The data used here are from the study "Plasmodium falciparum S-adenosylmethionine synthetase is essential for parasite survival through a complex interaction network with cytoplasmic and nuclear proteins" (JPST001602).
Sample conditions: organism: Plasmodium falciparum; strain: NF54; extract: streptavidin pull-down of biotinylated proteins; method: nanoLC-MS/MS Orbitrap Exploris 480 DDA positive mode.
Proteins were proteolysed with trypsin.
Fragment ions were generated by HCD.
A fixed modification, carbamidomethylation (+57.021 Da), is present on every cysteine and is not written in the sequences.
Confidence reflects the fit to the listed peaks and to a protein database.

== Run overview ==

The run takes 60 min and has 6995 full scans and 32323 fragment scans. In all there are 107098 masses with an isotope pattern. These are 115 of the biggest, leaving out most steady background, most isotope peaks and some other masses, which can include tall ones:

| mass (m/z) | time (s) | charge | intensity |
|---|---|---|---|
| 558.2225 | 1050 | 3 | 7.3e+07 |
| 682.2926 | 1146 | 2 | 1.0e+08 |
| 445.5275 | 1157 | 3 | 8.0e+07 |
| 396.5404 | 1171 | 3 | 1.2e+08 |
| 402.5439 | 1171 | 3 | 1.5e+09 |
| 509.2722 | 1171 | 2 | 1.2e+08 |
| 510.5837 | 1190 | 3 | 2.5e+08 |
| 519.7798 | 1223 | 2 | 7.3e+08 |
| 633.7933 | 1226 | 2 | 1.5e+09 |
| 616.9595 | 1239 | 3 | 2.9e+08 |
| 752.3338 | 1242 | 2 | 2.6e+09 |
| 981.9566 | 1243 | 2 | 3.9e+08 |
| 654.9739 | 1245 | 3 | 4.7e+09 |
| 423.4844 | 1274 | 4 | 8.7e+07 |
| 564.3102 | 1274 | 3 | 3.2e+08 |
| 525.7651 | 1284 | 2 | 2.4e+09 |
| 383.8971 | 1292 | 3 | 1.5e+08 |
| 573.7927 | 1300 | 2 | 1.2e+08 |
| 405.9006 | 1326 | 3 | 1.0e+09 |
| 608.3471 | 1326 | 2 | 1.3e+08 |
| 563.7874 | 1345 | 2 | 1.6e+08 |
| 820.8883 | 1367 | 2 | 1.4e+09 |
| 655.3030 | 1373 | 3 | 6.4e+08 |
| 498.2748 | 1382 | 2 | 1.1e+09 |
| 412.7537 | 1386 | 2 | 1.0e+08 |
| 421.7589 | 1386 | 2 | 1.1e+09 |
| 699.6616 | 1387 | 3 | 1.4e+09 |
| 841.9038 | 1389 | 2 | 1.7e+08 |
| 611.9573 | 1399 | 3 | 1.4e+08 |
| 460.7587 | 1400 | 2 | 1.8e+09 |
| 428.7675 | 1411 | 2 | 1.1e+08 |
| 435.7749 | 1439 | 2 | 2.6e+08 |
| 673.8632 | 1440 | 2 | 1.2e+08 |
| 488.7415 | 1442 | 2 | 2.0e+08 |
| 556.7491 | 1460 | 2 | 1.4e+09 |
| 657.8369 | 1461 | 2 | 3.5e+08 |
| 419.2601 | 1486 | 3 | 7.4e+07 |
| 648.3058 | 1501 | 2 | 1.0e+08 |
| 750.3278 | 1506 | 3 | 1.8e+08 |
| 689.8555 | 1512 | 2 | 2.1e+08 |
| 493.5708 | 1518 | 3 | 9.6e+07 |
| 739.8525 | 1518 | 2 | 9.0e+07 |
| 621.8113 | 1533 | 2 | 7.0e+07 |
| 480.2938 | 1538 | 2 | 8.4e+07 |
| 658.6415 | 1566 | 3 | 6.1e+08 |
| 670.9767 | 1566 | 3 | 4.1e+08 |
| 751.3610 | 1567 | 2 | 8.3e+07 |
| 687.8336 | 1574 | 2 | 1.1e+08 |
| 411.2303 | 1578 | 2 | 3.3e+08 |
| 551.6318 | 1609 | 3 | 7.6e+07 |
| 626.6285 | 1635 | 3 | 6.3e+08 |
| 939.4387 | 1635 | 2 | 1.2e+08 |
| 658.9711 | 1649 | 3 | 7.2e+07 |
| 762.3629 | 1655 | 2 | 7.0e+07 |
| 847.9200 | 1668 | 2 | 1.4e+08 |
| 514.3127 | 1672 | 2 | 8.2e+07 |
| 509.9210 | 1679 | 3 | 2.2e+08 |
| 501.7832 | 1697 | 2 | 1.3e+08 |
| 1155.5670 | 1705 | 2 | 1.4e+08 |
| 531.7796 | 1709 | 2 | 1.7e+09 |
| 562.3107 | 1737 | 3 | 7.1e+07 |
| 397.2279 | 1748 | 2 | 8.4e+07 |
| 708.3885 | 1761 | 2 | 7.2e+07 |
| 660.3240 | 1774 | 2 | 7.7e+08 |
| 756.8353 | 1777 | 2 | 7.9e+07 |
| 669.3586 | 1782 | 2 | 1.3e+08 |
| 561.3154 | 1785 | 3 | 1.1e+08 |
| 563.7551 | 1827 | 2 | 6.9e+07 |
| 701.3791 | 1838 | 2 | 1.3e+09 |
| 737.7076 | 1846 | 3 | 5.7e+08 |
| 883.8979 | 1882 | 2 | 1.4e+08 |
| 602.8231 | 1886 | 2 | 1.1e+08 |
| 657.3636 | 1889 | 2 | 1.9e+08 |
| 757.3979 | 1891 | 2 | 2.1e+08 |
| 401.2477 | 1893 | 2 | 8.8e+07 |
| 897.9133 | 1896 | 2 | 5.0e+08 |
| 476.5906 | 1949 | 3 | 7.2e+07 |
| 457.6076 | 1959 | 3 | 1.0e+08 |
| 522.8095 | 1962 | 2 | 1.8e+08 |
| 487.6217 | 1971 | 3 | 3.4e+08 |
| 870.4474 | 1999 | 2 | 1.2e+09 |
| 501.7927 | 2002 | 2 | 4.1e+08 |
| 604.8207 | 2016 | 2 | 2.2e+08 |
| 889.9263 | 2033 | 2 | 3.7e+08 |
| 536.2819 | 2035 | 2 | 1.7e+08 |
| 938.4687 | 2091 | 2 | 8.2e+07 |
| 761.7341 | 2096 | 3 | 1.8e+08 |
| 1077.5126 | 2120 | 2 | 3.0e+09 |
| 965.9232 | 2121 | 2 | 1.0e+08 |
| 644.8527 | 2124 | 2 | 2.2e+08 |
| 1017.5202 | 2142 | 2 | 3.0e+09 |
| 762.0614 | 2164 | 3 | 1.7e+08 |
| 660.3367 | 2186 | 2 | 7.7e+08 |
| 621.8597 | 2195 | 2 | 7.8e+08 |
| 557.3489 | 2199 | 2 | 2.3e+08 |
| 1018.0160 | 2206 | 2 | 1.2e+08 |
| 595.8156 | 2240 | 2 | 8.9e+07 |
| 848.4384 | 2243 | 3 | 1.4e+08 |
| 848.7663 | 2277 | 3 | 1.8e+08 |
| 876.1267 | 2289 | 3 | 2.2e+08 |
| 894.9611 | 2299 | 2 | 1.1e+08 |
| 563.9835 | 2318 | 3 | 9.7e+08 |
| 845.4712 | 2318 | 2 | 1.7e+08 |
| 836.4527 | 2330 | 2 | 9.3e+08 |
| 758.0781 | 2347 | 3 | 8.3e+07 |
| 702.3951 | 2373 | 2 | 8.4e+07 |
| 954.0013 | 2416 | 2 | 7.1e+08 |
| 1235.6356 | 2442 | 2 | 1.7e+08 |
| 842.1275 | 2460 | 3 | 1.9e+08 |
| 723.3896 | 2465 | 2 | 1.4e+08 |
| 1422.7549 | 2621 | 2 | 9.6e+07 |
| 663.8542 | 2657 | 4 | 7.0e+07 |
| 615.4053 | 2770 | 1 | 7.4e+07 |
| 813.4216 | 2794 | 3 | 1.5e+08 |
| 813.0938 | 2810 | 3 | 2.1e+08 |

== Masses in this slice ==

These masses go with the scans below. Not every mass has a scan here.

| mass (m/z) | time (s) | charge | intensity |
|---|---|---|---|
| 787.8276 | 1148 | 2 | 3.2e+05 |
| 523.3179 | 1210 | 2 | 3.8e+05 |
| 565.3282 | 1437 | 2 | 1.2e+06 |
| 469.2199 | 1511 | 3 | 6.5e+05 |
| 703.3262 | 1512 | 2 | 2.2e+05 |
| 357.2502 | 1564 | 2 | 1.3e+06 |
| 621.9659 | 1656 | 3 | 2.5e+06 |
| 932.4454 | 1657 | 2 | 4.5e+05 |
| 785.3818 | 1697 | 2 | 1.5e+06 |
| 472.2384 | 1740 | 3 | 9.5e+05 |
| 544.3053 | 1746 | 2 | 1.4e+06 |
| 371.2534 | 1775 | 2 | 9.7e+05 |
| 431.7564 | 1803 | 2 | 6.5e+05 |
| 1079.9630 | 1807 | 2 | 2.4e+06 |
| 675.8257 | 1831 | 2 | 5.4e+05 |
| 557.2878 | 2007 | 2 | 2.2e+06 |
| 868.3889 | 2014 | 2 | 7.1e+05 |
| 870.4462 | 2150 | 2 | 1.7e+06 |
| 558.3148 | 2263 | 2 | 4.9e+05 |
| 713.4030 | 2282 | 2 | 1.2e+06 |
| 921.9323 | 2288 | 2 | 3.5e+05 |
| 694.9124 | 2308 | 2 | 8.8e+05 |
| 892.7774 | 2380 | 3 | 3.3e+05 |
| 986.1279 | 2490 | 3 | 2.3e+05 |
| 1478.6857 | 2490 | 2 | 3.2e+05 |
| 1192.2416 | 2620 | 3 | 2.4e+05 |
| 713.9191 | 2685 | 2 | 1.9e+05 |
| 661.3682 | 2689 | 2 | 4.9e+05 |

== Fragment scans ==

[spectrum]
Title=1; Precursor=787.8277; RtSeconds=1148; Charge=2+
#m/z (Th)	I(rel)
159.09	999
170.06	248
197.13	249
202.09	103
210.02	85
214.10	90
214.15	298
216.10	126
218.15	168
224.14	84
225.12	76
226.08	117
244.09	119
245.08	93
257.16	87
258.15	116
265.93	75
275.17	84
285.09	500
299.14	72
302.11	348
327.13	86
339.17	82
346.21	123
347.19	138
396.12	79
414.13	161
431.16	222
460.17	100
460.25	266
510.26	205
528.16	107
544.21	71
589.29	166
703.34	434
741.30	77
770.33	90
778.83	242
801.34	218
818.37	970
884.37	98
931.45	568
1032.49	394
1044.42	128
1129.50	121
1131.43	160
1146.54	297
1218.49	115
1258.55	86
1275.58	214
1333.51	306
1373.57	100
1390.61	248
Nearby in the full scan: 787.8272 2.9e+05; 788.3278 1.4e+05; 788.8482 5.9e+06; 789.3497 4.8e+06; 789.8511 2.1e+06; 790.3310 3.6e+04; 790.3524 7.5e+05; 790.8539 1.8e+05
Putative peptide: QLDSSCNEMYEAK (prob. 99%)
Ions assigned: 214.15 [a2]; 218.15 [y2]; 224.14 [b2-H2O]; 225.12 [b2-NH3]; 339.17 [b3-H2O]; 347.19 [y3]; 510.26 [y4]; 770.33 [y6]; 778.83 [prec-H2O^2]; 884.37 [y7]; 1044.42 [y8]; 1131.43 [y9]; 1218.49 [y10]; 1333.51 [y11]

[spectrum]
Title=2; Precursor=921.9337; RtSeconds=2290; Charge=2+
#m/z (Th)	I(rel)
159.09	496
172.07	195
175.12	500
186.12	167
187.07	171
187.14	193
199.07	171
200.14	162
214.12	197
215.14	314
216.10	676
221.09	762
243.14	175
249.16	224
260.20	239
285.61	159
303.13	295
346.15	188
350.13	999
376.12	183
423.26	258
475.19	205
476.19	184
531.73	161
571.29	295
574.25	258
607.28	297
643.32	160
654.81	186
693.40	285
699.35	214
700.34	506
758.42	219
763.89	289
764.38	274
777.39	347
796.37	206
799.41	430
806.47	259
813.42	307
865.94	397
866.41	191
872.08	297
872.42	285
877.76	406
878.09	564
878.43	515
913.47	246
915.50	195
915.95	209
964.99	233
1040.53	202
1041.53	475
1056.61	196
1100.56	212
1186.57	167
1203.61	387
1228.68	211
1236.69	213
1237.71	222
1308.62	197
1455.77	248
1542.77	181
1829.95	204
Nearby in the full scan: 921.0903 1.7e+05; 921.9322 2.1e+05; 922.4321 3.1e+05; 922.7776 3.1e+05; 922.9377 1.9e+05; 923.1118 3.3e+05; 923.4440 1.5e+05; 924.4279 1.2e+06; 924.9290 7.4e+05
Putative peptide: TNSSSYYNILENFYK (prob. 99%)
Ions assigned: 199.07 [b2-NH3]; 216.10 [b2]; 303.13 [b3]; 571.29 [y4]; 700.34 [y5]; 796.37 [y6-NH3]; 813.42 [y6]; 1040.53 [y8]; 1186.57 [y9-NH3]; 1203.61 [y9]

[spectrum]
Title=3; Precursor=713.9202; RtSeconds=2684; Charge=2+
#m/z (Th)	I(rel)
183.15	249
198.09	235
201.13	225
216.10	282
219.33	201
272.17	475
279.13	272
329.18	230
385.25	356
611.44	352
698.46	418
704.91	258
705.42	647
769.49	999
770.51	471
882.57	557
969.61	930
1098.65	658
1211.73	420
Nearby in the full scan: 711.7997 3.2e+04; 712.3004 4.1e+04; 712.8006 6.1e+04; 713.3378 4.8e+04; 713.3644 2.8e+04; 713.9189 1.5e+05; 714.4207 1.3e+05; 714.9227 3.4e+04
Putative peptide: QSLESIASLLLPR (prob. 99%)
Ions assigned: 198.09 [b2-H2O]; 216.10 [b2]; 272.17 [y2]; 329.18 [b3]; 385.25 [y3]; 698.46 [y6]; 704.91 [prec-H2O^2]; 705.42 [prec-NH3^2]; 769.49 [y7]; 882.57 [y8]; 969.61 [y9]; 1098.65 [y10]; 1211.73 [y11]

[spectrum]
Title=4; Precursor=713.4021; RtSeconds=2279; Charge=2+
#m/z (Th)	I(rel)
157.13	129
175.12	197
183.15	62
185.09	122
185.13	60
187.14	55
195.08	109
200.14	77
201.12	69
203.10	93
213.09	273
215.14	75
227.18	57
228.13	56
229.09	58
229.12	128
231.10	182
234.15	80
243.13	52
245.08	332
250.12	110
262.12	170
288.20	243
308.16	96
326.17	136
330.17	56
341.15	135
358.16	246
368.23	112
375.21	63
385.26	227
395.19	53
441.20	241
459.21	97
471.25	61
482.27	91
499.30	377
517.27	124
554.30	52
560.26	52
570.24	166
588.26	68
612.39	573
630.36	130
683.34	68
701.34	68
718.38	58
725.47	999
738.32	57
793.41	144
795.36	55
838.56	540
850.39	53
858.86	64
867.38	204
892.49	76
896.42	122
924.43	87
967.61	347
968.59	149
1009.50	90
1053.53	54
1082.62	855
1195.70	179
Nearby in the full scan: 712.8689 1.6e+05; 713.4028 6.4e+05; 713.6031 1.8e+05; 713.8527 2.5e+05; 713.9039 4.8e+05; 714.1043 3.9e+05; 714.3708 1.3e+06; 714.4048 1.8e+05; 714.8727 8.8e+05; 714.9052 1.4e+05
Putative peptide: ETIDEIIINPLR (prob. 99%)
Ions assigned: 175.12 [y1]; 187.14 [int TI-CO]; 200.14 [int IN-CO]; 201.12 [int ID-CO]; 203.10 [a2]; 213.09 [b2-H2O]; 215.14 [int TI]; 227.18 [int II]; 228.13 [int IN]; 229.12 [int ID]; 231.10 [b2]; 243.13 [int EI]; 245.08 [int DE]; 288.20 [y2]; 326.17 [b3-H2O]; 358.16 [int IDE]; 368.23 [y3-NH3]; 385.26 [y3]; 441.20 [b4-H2O]; 459.21 [b4]; 482.27 [y4-NH3]; 499.30 [y4]; 570.24 [b5-H2O]; 588.26 [b5]; 612.39 [y5]; 683.34 [b6-H2O]; 701.34 [b6]; 725.47 [y6]; 838.56 [y7]; 967.61 [y8]; 1082.62 [y9]; 1195.70 [y10]

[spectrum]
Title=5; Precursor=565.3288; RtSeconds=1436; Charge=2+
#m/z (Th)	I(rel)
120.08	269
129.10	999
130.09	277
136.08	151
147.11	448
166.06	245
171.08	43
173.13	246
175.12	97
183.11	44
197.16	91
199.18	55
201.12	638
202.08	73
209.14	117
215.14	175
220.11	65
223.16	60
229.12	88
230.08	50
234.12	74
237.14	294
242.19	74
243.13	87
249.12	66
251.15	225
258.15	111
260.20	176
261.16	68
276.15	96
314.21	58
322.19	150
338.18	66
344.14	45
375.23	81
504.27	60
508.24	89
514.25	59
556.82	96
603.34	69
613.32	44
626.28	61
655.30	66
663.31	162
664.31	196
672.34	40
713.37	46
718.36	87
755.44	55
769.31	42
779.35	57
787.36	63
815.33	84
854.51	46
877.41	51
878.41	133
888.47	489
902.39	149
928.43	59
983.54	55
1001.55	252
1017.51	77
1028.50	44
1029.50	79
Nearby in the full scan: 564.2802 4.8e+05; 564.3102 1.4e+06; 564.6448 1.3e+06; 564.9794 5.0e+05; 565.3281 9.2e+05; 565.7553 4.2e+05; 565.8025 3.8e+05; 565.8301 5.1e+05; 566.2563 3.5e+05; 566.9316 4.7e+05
Putative peptide: KLGIDVEVEK (prob. 99%)
Ions assigned: 129.10 [y1-H2O]; 130.09 [y1-NH3]; 147.11 [y1]; 242.19 [b2]; 258.15 [y2-H2O]; 276.15 [y2]; 344.14 [int DVE]; 375.23 [y3]; 504.27 [y4]; 556.82 [prec-NH3^2]; 603.34 [y5]; 718.36 [y6]; 755.44 [b7]; 854.51 [b8]; 888.47 [y8]; 983.54 [b9]; 1001.55 [y9]

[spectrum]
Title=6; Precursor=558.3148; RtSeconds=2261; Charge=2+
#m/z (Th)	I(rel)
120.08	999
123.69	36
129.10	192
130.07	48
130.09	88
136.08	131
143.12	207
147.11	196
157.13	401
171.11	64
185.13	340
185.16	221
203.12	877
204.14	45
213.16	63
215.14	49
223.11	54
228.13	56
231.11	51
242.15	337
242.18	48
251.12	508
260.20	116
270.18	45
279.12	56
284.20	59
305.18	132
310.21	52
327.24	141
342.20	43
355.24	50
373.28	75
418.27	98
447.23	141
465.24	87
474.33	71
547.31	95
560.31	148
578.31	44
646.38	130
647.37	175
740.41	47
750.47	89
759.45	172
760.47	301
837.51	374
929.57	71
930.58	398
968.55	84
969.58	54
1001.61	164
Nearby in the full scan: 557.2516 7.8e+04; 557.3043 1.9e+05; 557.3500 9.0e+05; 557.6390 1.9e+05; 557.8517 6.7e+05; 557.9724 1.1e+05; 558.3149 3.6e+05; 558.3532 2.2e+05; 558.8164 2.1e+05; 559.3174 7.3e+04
Putative peptide: FMSYLTLIK (prob. 99%)
Ions assigned: 120.08 [Imm-F]; 129.10 [y1-H2O]; 130.09 [y1-NH3]; 136.08 [Imm-Y]; 147.11 [y1]; 251.12 [a2]; 260.20 [y2]; 279.12 [b2]; 373.28 [y3]; 465.24 [int SYLT]; 474.33 [y4]; 750.47 [y6]; 837.51 [y7]; 968.55 [y8]
Probable co-eluting peptide: LAGILVELTGK (2+), giving 185.13 [b2]; 242.15 [b3]; 305.18 [y3]; 355.24 [b4]; 547.31 [y5]; 929.57 [y9]

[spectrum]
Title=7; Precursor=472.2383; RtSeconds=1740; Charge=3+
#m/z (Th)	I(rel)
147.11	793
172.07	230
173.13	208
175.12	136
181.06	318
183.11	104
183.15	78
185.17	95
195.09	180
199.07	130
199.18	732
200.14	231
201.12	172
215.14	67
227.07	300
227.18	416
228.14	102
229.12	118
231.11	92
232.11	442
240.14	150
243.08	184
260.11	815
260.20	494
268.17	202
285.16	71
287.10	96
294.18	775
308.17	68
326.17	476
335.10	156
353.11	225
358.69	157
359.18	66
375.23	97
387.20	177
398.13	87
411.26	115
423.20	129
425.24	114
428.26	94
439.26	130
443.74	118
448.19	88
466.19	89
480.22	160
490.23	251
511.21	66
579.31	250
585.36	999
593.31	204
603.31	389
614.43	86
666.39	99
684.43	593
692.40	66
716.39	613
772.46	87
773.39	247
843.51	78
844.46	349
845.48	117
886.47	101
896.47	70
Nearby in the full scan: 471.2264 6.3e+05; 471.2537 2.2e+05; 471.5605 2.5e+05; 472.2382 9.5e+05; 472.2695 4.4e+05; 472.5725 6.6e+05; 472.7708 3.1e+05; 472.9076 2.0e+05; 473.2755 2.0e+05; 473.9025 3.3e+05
Putative peptide: LNDDAIFNDHIK (prob. 45%) / INNNENINNLDK (prob. 15%)
The fragments do not clearly separate these candidates.
Ions assigned (top candidate): 147.11 [y1]; 200.14 [a2]; 228.14 [b2]; 260.20 [y2]; 387.20 [y6^2]; 443.74 [y7^2]; 511.21 [b5-H2O]; 773.39 [y6]; 886.47 [y7]
Probable co-eluting peptide: VCVPLDIK (2+), giving 260.11 [b2]; 375.23 [y3]; 585.36 [y5]; 684.43 [y6]; 844.46 [y7]

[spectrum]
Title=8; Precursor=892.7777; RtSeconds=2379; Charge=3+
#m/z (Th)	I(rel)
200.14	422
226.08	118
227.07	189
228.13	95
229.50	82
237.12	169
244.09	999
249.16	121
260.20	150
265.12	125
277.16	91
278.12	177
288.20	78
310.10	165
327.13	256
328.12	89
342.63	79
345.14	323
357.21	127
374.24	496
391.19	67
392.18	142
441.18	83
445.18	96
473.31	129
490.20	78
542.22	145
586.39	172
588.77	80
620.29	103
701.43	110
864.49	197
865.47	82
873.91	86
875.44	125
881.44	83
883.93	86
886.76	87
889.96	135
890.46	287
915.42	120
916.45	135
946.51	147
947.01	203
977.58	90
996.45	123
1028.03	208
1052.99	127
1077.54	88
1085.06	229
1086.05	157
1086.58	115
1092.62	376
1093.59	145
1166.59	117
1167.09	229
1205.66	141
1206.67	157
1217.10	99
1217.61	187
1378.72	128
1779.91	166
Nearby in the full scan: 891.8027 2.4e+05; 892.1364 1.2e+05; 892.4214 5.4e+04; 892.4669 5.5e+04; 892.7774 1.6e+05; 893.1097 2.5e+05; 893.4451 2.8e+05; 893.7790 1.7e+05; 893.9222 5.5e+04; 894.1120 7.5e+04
Putative peptide: DQTYNYINDSEKIDLYDLVNIK (prob. 99%)
Ions assigned: 200.14 [int IN-CO]; 226.08 [b2-H2O]; 227.07 [b2-NH3]; 228.13 [int IN]; 237.12 [int TY-CO]; 244.09 [b2]; 249.16 [int YI-CO]; 260.20 [y2]; 265.12 [int TY]; 277.16 [int YI]; 278.12 [int YN]; 327.13 [b3-H2O]; 328.12 [b3-NH3]; 345.14 [b3]; 357.21 [y3-NH3]; 374.24 [y3]; 392.18 [int DLY]; 441.18 [int YNY]; 473.31 [y4]; 490.20 [b4-H2O]; 542.22 [int TYNY]; 586.39 [y5]; 701.43 [y6]; 864.49 [y7]; 881.44 [y15-NH3^2]; 886.76 [prec-H2O^3]; 889.96 [y15^2]; 890.46 [y15^2 13C]; 946.51 [y16^2]; 947.01 [y16^2 13C]; 977.58 [y8]; 1028.03 [y17^2]; 1085.06 [y18^2]; 1092.62 [y9]; 1166.59 [y19^2]; 1167.09 [y19^2 13C]; 1205.66 [y10]; 1206.67 [y10 13C]; 1217.10 [y20^2]; 1217.61 [y20^2 13C]

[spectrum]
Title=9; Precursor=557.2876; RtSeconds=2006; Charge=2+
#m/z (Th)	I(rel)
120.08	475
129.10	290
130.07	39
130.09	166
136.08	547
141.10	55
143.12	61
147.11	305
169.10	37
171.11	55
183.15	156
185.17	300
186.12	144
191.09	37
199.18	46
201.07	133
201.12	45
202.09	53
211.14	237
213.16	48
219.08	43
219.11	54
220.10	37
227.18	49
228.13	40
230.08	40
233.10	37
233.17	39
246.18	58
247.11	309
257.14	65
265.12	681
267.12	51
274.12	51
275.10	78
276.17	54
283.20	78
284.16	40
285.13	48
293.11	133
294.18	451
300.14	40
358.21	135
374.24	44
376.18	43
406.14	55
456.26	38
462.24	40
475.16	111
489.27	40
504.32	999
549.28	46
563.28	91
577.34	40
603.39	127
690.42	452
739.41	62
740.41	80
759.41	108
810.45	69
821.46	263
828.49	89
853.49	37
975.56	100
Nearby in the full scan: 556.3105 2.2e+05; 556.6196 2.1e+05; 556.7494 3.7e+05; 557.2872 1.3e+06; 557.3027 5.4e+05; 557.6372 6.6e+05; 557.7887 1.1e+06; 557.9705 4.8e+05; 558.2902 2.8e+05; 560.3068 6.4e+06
Putative peptide: EYMSVPIFK (prob. 99%)
Ions assigned: 120.08 [Imm-F]; 129.10 [y1-H2O]; 130.09 [y1-NH3]; 136.08 [Imm-Y]; 147.11 [y1]; 183.15 [int PI-CO]; 191.09 [int MS-CO]; 201.07 [int MS-H2O]; 211.14 [int PI]; 219.08 [int MS]; 265.12 [a2]; 275.10 [b2-H2O]; 284.16 [int SVP]; 293.11 [b2]; 294.18 [y2]; 358.21 [int PIF]; 406.14 [b3-H2O]; 504.32 [y4]; 603.39 [y5]; 690.42 [y6]; 821.46 [y7]

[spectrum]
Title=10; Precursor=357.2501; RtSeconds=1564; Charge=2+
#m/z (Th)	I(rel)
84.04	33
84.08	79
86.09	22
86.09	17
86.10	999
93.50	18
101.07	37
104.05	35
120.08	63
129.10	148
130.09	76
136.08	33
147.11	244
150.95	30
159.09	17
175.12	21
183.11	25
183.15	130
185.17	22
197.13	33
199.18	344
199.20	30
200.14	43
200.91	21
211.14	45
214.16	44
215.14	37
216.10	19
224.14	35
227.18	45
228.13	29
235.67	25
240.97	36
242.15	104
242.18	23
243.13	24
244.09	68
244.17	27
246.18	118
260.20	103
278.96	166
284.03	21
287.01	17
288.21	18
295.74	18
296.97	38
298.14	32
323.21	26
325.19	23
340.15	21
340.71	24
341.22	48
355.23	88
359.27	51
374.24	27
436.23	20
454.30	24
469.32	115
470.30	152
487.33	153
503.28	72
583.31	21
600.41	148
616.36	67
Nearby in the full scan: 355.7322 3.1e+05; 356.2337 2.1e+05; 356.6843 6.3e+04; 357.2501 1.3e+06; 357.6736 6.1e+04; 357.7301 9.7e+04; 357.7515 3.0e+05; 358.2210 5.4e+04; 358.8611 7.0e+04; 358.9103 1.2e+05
Putative peptide: IIGAVLK (prob. 98%)
Ions assigned: 84.08 [Imm-K-NH3]; 86.10 [Imm-L/I]; 129.10 [y1-H2O]; 130.09 [y1-NH3]; 147.11 [y1]; 199.18 [a2]; 227.18 [b2]; 228.13 [int GAV]; 242.15 [int IGA]; 244.17 [y5^2]; 260.20 [y2]; 341.22 [int IGAV]; 355.23 [b4]; 359.27 [y3]; 454.30 [b5]; 470.30 [y5-NH3]; 487.33 [y5]; 600.41 [y6]

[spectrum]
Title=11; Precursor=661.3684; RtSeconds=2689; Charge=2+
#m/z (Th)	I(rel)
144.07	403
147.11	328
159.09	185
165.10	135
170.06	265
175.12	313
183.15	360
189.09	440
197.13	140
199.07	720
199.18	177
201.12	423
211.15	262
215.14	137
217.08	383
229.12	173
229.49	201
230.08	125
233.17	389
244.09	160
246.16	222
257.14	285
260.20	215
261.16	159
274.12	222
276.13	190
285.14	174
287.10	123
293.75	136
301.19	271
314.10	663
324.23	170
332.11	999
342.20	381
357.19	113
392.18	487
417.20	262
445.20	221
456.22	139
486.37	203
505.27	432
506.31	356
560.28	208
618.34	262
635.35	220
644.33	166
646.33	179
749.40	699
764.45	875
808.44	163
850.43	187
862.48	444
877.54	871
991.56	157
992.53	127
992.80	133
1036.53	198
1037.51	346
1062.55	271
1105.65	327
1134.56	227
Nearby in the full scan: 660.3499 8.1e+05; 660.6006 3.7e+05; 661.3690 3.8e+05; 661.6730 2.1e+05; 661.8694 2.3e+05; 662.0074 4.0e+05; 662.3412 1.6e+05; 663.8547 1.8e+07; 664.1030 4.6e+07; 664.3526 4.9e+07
Putative peptide: DTDIIYDLLLK (prob. 99%)
Ions assigned: 147.11 [y1]; 189.09 [a2]; 199.07 [b2-H2O]; 217.08 [b2]; 260.20 [y2]; 314.10 [b3-H2O]; 332.11 [b3]; 342.20 [int DII]; 392.18 [int IYD]; 417.20 [a4]; 445.20 [b4]; 486.37 [y4]; 505.27 [int DIIY]; 764.45 [y6]; 877.54 [y7]; 1062.55 [b9]; 1105.65 [y9]
Probable co-eluting peptide: FINDGVFQAELNEFLAR (3+), giving 175.12 [y1]; 246.16 [y2]; 261.16 [b2]; 506.31 [y4]; 635.35 [y5]; 749.40 [y6]; 862.48 [y7]

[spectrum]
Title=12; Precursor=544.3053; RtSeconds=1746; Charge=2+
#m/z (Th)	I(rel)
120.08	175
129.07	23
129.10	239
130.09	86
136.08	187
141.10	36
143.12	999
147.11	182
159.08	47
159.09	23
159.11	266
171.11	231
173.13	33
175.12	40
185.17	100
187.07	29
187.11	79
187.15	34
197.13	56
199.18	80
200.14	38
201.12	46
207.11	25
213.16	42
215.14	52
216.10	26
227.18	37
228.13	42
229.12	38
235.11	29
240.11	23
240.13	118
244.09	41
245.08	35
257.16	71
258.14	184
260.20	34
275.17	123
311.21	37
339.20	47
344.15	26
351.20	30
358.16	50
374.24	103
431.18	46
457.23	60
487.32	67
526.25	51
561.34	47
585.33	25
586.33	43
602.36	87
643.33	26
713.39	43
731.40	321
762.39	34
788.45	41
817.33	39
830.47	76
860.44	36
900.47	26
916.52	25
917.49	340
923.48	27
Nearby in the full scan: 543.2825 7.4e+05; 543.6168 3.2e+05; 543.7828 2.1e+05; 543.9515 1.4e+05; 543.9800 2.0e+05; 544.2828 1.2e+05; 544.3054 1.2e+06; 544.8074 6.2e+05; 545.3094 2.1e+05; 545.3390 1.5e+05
Putative peptide: GISVEDLVQK (prob. 99%)
Ions assigned: 129.10 [y1-H2O]; 130.09 [y1-NH3]; 143.12 [a2]; 147.11 [y1]; 159.11 [int SV-CO]; 171.11 [b2]; 173.13 [int IS-CO]; 185.17 [int LV-CO]; 187.11 [int SV]; 200.14 [int VQ-CO]; 201.12 [int IS]; 213.16 [int LV]; 228.13 [int VQ]; 229.12 [int VE]; 240.13 [b3-H2O]; 245.08 [int ED]; 257.16 [y2-H2O]; 258.14 [b3]; 275.17 [y2]; 339.20 [b4-H2O]; 358.16 [int EDL]; 374.24 [y3]; 431.18 [int SVED]; 457.23 [int VEDL]; 487.32 [y4]; 602.36 [y5]; 713.39 [y6-H2O]; 731.40 [y6]; 830.47 [y7]; 900.47 [y8-NH3]; 917.49 [y8]; 923.48 [b9-H2O]

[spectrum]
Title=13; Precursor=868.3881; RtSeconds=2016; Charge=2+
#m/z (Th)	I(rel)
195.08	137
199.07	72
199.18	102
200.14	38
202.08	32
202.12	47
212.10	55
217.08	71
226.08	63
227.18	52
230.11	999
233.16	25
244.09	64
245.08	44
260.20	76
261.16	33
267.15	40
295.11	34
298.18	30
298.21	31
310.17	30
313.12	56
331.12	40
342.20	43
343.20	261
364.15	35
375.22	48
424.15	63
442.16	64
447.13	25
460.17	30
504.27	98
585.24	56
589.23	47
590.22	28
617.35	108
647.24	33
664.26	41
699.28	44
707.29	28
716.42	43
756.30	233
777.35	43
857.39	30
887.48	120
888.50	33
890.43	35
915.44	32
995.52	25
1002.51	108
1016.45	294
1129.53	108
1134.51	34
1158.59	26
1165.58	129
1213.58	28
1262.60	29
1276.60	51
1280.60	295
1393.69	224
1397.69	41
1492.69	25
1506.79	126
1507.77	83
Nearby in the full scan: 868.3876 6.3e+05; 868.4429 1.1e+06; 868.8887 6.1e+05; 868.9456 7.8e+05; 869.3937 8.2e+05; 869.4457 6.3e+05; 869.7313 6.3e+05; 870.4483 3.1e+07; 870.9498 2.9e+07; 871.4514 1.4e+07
Putative peptide: ENSEFIFLGNCDYK (prob. 99%)
Ions assigned: 226.08 [b2-H2O]; 244.09 [b2]; 313.12 [b3-H2O]; 331.12 [b3]; 364.15 [int SEF]; 442.16 [b4-H2O]; 447.13 [int GNCD]; 460.17 [b4]; 585.24 [y4]; 589.23 [b5-H2O]; 590.22 [b5-NH3]; 699.28 [y5]; 756.30 [y6]; 1016.45 [y8]; 1129.53 [y9]; 1134.51 [b10-NH3]; 1276.60 [y10]; 1492.69 [y12]

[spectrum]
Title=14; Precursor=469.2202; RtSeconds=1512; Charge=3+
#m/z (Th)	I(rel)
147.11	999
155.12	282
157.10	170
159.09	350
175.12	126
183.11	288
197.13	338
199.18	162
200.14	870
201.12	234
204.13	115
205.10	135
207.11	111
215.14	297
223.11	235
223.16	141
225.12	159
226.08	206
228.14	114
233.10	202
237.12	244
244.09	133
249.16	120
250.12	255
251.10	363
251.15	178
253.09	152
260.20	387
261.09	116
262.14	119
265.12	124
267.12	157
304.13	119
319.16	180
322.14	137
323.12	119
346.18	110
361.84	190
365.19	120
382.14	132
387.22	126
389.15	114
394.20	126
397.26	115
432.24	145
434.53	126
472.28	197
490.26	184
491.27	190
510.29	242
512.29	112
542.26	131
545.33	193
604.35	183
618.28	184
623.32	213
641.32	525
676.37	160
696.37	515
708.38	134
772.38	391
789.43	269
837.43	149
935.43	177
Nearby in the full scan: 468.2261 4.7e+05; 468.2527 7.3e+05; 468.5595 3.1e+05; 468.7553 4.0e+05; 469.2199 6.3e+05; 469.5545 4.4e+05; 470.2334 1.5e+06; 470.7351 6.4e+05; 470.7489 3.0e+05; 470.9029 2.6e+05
Putative peptide: NIENYMEDHIK (prob. 99%)
Ions assigned: 147.11 [y1]; 200.14 [a2]; 228.14 [b2]; 260.20 [y2]; 382.14 [int EDH]; 397.26 [y3]; 512.29 [y4]; 623.32 [y5-H2O]; 641.32 [y5]; 772.38 [y6]; 935.43 [y7]

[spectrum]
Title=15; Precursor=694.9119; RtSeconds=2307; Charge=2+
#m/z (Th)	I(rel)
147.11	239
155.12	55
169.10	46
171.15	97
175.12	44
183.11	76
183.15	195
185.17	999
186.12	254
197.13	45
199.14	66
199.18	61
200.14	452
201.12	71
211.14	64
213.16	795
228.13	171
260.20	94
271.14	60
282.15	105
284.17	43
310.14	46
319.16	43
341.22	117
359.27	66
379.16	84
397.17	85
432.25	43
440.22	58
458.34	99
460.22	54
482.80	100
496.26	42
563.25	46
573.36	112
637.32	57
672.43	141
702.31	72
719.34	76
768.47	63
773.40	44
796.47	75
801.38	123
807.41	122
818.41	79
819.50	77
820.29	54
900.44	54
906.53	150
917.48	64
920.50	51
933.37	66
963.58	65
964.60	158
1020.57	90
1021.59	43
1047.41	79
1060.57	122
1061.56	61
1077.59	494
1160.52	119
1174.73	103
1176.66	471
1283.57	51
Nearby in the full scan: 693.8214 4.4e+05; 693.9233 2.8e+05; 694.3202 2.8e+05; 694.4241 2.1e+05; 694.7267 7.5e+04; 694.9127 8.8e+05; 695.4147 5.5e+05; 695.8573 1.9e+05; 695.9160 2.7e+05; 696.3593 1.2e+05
Putative peptide: IVVGNSFVDVVLK (prob. 99%)
Ions assigned: 147.11 [y1]; 171.15 [int VV-CO]; 185.17 [a2]; 199.14 [int VV]; 213.16 [b2]; 260.20 [y2]; 271.14 [int VGN]; 359.27 [y3]; 458.34 [y4]; 573.36 [y5]; 672.43 [y6]; 819.50 [y7]; 906.53 [y8]; 1020.57 [y9]; 1060.57 [y10-NH3]; 1077.59 [y10]; 1176.66 [y11]

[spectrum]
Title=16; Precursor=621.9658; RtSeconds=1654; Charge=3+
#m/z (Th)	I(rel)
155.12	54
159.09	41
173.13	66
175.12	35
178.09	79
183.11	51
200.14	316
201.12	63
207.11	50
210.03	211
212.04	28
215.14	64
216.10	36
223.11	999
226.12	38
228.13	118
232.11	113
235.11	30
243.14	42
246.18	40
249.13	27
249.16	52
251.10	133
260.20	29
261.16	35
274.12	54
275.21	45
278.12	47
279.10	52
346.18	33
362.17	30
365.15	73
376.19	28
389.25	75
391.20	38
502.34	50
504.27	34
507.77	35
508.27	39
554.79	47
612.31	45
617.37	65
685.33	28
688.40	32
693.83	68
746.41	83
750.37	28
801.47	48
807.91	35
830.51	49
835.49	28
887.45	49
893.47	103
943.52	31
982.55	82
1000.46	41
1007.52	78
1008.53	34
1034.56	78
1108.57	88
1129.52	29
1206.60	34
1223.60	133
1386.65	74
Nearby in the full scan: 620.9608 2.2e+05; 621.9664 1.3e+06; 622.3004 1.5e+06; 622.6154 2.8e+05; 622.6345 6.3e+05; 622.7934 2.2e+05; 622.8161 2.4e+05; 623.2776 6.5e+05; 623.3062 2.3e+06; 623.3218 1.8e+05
Putative peptide: SYNLYDTNFEDINKK (prob. 99%)
Ions assigned: 200.14 [int NL-CO]; 216.10 [int TN]; 223.11 [a2]; 228.13 [int NL]; 243.14 [int NK]; 251.10 [b2]; 275.21 [y2]; 278.12 [int YN]; 279.10 [int YD]; 365.15 [b3]; 389.25 [y3]; 391.20 [int YNL]; 502.34 [y4]; 504.27 [y8^2]; 554.79 [y9^2]; 617.37 [y5]; 693.83 [y11^2]; 746.41 [y6]; 750.37 [y12^2]; 893.47 [y7]; 1007.52 [y8]; 1108.57 [y9]; 1223.60 [y10]; 1386.65 [y11]

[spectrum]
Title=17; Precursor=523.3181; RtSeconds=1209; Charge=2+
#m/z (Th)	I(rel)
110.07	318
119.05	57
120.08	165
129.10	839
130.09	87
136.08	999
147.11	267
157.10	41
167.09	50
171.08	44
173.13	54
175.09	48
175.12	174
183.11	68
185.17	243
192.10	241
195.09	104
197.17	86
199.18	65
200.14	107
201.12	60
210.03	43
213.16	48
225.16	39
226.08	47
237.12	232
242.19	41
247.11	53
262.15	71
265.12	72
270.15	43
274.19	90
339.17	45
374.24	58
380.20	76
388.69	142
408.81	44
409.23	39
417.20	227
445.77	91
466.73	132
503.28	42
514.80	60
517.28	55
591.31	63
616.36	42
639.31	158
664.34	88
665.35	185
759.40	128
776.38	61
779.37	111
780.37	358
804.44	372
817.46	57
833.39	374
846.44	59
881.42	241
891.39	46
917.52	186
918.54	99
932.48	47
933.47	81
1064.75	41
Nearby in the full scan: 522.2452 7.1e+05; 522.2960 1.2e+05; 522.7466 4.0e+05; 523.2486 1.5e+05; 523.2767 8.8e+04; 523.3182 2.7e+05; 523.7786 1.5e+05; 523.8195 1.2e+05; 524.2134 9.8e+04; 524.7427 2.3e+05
Putative peptide: KLSTIENLK (prob. 90%)
Ions assigned: 129.10 [y1-H2O]; 130.09 [y1-NH3]; 147.11 [y1]; 225.16 [b2-NH3]; 242.19 [b2]; 374.24 [y3]; 503.28 [y4]; 616.36 [y5]; 804.44 [y7]; 917.52 [y8]

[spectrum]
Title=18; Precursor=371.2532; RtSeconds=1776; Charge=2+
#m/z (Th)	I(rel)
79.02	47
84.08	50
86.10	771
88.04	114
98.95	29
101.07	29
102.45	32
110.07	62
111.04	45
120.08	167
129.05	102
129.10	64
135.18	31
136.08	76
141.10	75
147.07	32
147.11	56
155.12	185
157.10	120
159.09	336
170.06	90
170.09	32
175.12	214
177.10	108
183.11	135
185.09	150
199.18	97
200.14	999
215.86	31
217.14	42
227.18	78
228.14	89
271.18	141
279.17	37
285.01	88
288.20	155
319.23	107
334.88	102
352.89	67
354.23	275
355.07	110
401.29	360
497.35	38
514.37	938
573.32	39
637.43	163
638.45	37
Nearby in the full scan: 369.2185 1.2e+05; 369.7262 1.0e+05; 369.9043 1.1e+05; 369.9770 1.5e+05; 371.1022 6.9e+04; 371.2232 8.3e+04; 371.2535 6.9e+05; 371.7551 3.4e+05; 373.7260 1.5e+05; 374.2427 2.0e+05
Putative peptide: GLGLILR (prob. 20%) / GLGLLLR (prob. 20%) / GLGLIIR (prob. 20%) / GLGIIIR (prob. 20%)
I/L variants: identical fragment masses.
Ions assigned (top candidate): 86.10 [Imm-L/I]; 175.12 [y1]; 199.18 [int LI-CO]; 200.14 [a3]; 227.18 [int LI]; 228.14 [b3]; 271.18 [y2-NH3]; 288.20 [y2]; 401.29 [y3]; 497.35 [y4-NH3]; 514.37 [y4]

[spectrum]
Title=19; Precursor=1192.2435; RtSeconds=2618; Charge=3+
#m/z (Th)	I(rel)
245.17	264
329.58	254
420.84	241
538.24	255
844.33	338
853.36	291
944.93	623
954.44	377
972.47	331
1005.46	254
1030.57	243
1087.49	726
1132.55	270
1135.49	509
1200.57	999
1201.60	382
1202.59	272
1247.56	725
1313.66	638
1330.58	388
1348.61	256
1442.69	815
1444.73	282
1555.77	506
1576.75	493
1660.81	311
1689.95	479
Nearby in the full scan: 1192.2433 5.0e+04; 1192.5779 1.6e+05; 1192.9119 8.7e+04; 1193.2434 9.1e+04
Putative peptide: FNTLNHDYEITLDENSLIEILDEENENIPK (prob. 90%)
Ions assigned: 944.93 [b16-H2O^2]; 954.44 [y8-H2O]; 972.47 [y8]; 1005.46 [b8]; 1087.49 [y9]; 1200.57 [y10]; 1247.56 [b10]; 1313.66 [y11]; 1330.58 [b11-H2O]; 1348.61 [b11]; 1442.69 [y12]; 1555.77 [y13]; 1576.75 [b13]

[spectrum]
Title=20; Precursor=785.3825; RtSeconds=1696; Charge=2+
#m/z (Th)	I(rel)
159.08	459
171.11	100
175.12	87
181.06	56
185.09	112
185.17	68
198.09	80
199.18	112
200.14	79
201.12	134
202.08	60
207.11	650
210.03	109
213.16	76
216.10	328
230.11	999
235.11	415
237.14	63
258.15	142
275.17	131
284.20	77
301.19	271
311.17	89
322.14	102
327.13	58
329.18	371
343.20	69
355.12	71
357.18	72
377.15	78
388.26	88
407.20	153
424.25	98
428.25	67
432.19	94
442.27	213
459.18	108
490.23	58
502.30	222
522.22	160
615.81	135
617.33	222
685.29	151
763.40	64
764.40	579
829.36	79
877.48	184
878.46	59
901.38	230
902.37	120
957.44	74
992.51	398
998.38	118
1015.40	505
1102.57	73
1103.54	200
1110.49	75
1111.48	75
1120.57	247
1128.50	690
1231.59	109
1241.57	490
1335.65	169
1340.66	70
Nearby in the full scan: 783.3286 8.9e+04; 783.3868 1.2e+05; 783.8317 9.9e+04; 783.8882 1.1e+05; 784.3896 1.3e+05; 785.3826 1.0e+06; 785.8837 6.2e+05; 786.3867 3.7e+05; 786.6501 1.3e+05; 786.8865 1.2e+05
Putative peptide: SAAVLLNSEYDMEK (prob. 99%)
Ions assigned: 159.08 [b2]; 171.11 [int AV]; 185.17 [int VL-CO]; 202.08 [int NS]; 213.16 [int VL]; 230.11 [b3]; 258.15 [y2-H2O]; 284.20 [int AVL]; 301.19 [a4]; 311.17 [b4-H2O]; 329.18 [b4]; 407.20 [y3]; 424.25 [b5-H2O]; 442.27 [b5]; 522.22 [y4]; 685.29 [y5]; 998.38 [y8-NH3]; 1015.40 [y8]; 1128.50 [y9]; 1241.57 [y10]; 1340.66 [y11]

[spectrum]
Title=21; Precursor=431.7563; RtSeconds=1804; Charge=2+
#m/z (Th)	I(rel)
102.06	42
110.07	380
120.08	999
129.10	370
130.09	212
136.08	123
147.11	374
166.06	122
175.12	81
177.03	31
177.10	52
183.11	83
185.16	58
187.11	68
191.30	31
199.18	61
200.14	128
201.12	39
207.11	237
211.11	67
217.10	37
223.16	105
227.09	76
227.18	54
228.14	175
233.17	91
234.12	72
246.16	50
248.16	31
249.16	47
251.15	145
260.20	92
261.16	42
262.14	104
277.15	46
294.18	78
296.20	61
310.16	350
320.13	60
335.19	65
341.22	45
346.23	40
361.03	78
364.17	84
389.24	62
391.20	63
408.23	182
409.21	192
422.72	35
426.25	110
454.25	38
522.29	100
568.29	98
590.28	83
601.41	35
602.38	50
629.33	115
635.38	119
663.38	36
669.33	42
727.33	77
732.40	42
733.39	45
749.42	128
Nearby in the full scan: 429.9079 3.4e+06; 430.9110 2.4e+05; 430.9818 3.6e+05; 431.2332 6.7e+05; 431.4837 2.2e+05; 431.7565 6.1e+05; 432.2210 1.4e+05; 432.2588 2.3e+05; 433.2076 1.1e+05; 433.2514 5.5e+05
Putative peptide: LNIIFDK (prob. 90%) / INLIFDK (prob. 5%)
I/L variants: identical fragment masses.
Ions assigned (top candidate): 120.08 [Imm-F]; 129.10 [y1-H2O]; 130.09 [y1-NH3]; 147.11 [y1]; 200.14 [a2]; 211.11 [b2-NH3]; 228.14 [b2]; 262.14 [y2]; 341.22 [b3]; 391.20 [y3-H2O]; 409.21 [y3]; 522.29 [y4]; 635.38 [y5]; 732.40 [y6-NH3]; 749.42 [y6]

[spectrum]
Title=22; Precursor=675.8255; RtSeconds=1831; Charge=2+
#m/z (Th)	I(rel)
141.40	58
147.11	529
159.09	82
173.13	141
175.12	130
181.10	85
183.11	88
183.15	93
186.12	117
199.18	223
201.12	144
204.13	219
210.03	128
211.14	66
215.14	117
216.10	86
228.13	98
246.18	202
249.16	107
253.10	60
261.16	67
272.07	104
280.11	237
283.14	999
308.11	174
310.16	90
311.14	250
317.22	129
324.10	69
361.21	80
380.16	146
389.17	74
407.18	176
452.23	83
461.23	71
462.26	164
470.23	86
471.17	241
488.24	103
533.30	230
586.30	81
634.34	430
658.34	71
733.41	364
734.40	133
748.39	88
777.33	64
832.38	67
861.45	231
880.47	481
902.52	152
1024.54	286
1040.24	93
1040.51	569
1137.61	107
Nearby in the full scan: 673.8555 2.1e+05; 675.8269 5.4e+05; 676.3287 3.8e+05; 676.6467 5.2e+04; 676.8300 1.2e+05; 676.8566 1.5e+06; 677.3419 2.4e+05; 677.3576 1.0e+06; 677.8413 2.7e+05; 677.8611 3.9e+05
Putative peptide: FYCFVTATDVK (prob. 99%)
Ions assigned: 147.11 [y1]; 173.13 [int VT-CO]; 183.11 [int VT-H2O]; 201.12 [int VT]; 246.18 [y2]; 280.11 [int CF-CO]; 283.14 [a2]; 308.11 [int CF]; 311.14 [b2]; 324.10 [int YC]; 361.21 [y3]; 389.17 [int TATD]; 407.18 [int CFV]; 462.26 [y4]; 471.17 [b3]; 533.30 [y5]; 634.34 [y6]; 733.41 [y7]; 880.47 [y8]; 1040.51 [y9]

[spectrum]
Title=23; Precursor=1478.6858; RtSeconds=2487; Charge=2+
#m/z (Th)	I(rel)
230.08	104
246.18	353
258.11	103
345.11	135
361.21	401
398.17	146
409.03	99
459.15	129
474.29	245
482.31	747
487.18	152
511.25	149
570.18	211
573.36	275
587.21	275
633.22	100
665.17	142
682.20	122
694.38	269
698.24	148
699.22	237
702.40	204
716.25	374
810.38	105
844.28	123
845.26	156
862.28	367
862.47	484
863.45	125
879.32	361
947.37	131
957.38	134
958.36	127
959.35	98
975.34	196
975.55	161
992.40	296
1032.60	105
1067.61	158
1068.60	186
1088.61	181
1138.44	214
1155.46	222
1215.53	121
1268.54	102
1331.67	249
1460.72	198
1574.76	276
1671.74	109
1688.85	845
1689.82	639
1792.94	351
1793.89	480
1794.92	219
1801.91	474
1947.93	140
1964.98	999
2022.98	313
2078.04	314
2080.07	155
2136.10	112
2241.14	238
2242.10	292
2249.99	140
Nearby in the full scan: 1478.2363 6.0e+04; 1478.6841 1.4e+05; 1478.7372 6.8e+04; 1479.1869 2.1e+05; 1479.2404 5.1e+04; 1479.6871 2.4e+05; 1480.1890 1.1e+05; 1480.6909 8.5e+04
Putative peptide: NDDNQEYIYINNENELLCEVIDVK (prob. 99%)
Ions assigned: 230.08 [b2]; 246.18 [y2]; 258.11 [int QE]; 345.11 [b3]; 361.21 [y3]; 459.15 [b4]; 474.29 [y4]; 487.18 [int DNQE]; 570.18 [b5-NH3]; 573.36 [y5]; 587.21 [b5]; 698.24 [b6-H2O]; 699.22 [b6-NH3]; 702.40 [y6]; 716.25 [b6]; 862.28 [b7-NH3]; 879.32 [b7]; 992.40 [b8]; 1088.61 [y9]; 1138.44 [b9-NH3]; 1155.46 [b9]; 1268.54 [b10]; 1331.67 [y11]; 1460.72 [y12]; 1574.76 [y13]; 1801.91 [y15]; 1947.93 [y16-NH3]; 1964.98 [y16]; 2078.04 [y17]; 2241.14 [y18]

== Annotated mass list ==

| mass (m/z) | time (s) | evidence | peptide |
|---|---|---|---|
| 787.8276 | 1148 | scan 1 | QLDSSCNEMYEAK |
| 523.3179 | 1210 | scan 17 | KLSTIENLK |
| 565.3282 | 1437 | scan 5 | KLGIDVEVEK |
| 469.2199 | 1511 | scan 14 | NIENYMEDHIK |
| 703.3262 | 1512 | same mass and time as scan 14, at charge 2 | NIENYMEDHIK |
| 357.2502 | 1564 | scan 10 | IIGAVLK |
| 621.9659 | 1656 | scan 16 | SYNLYDTNFEDINKK |
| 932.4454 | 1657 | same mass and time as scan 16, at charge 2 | SYNLYDTNFEDINKK |
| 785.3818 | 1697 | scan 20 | SAAVLLNSEYDMEK |
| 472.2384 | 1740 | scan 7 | LNDDAIFNDHIK (only a guess) |
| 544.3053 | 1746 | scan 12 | GISVEDLVQK |
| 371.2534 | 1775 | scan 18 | GLGLILR (I or L uncertain) |
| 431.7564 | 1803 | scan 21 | LNIIFDK |
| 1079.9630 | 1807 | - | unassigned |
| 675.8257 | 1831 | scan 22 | FYCFVTATDVK |
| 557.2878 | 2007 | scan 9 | EYMSVPIFK |
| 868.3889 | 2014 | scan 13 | ENSEFIFLGNCDYK |
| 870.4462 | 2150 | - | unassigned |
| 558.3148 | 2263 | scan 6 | FMSYLTLIK |
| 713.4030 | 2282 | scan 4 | ETIDEIIINPLR |
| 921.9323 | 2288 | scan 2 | TNSSSYYNILENFYK |
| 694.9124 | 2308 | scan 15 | IVVGNSFVDVVLK |
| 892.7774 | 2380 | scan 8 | DQTYNYINDSEKIDLYDLVNIK |
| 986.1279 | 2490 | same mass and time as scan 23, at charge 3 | NDDNQEYIYINNENELLCEVIDVK |
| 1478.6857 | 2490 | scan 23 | NDDNQEYIYINNENELLCEVIDVK |
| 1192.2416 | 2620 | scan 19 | FNTLNHDYEITLDENSLIEILDEENENIPK |
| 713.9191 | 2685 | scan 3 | QSLESIASLLLPR |
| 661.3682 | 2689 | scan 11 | DTDIIYDLLLK |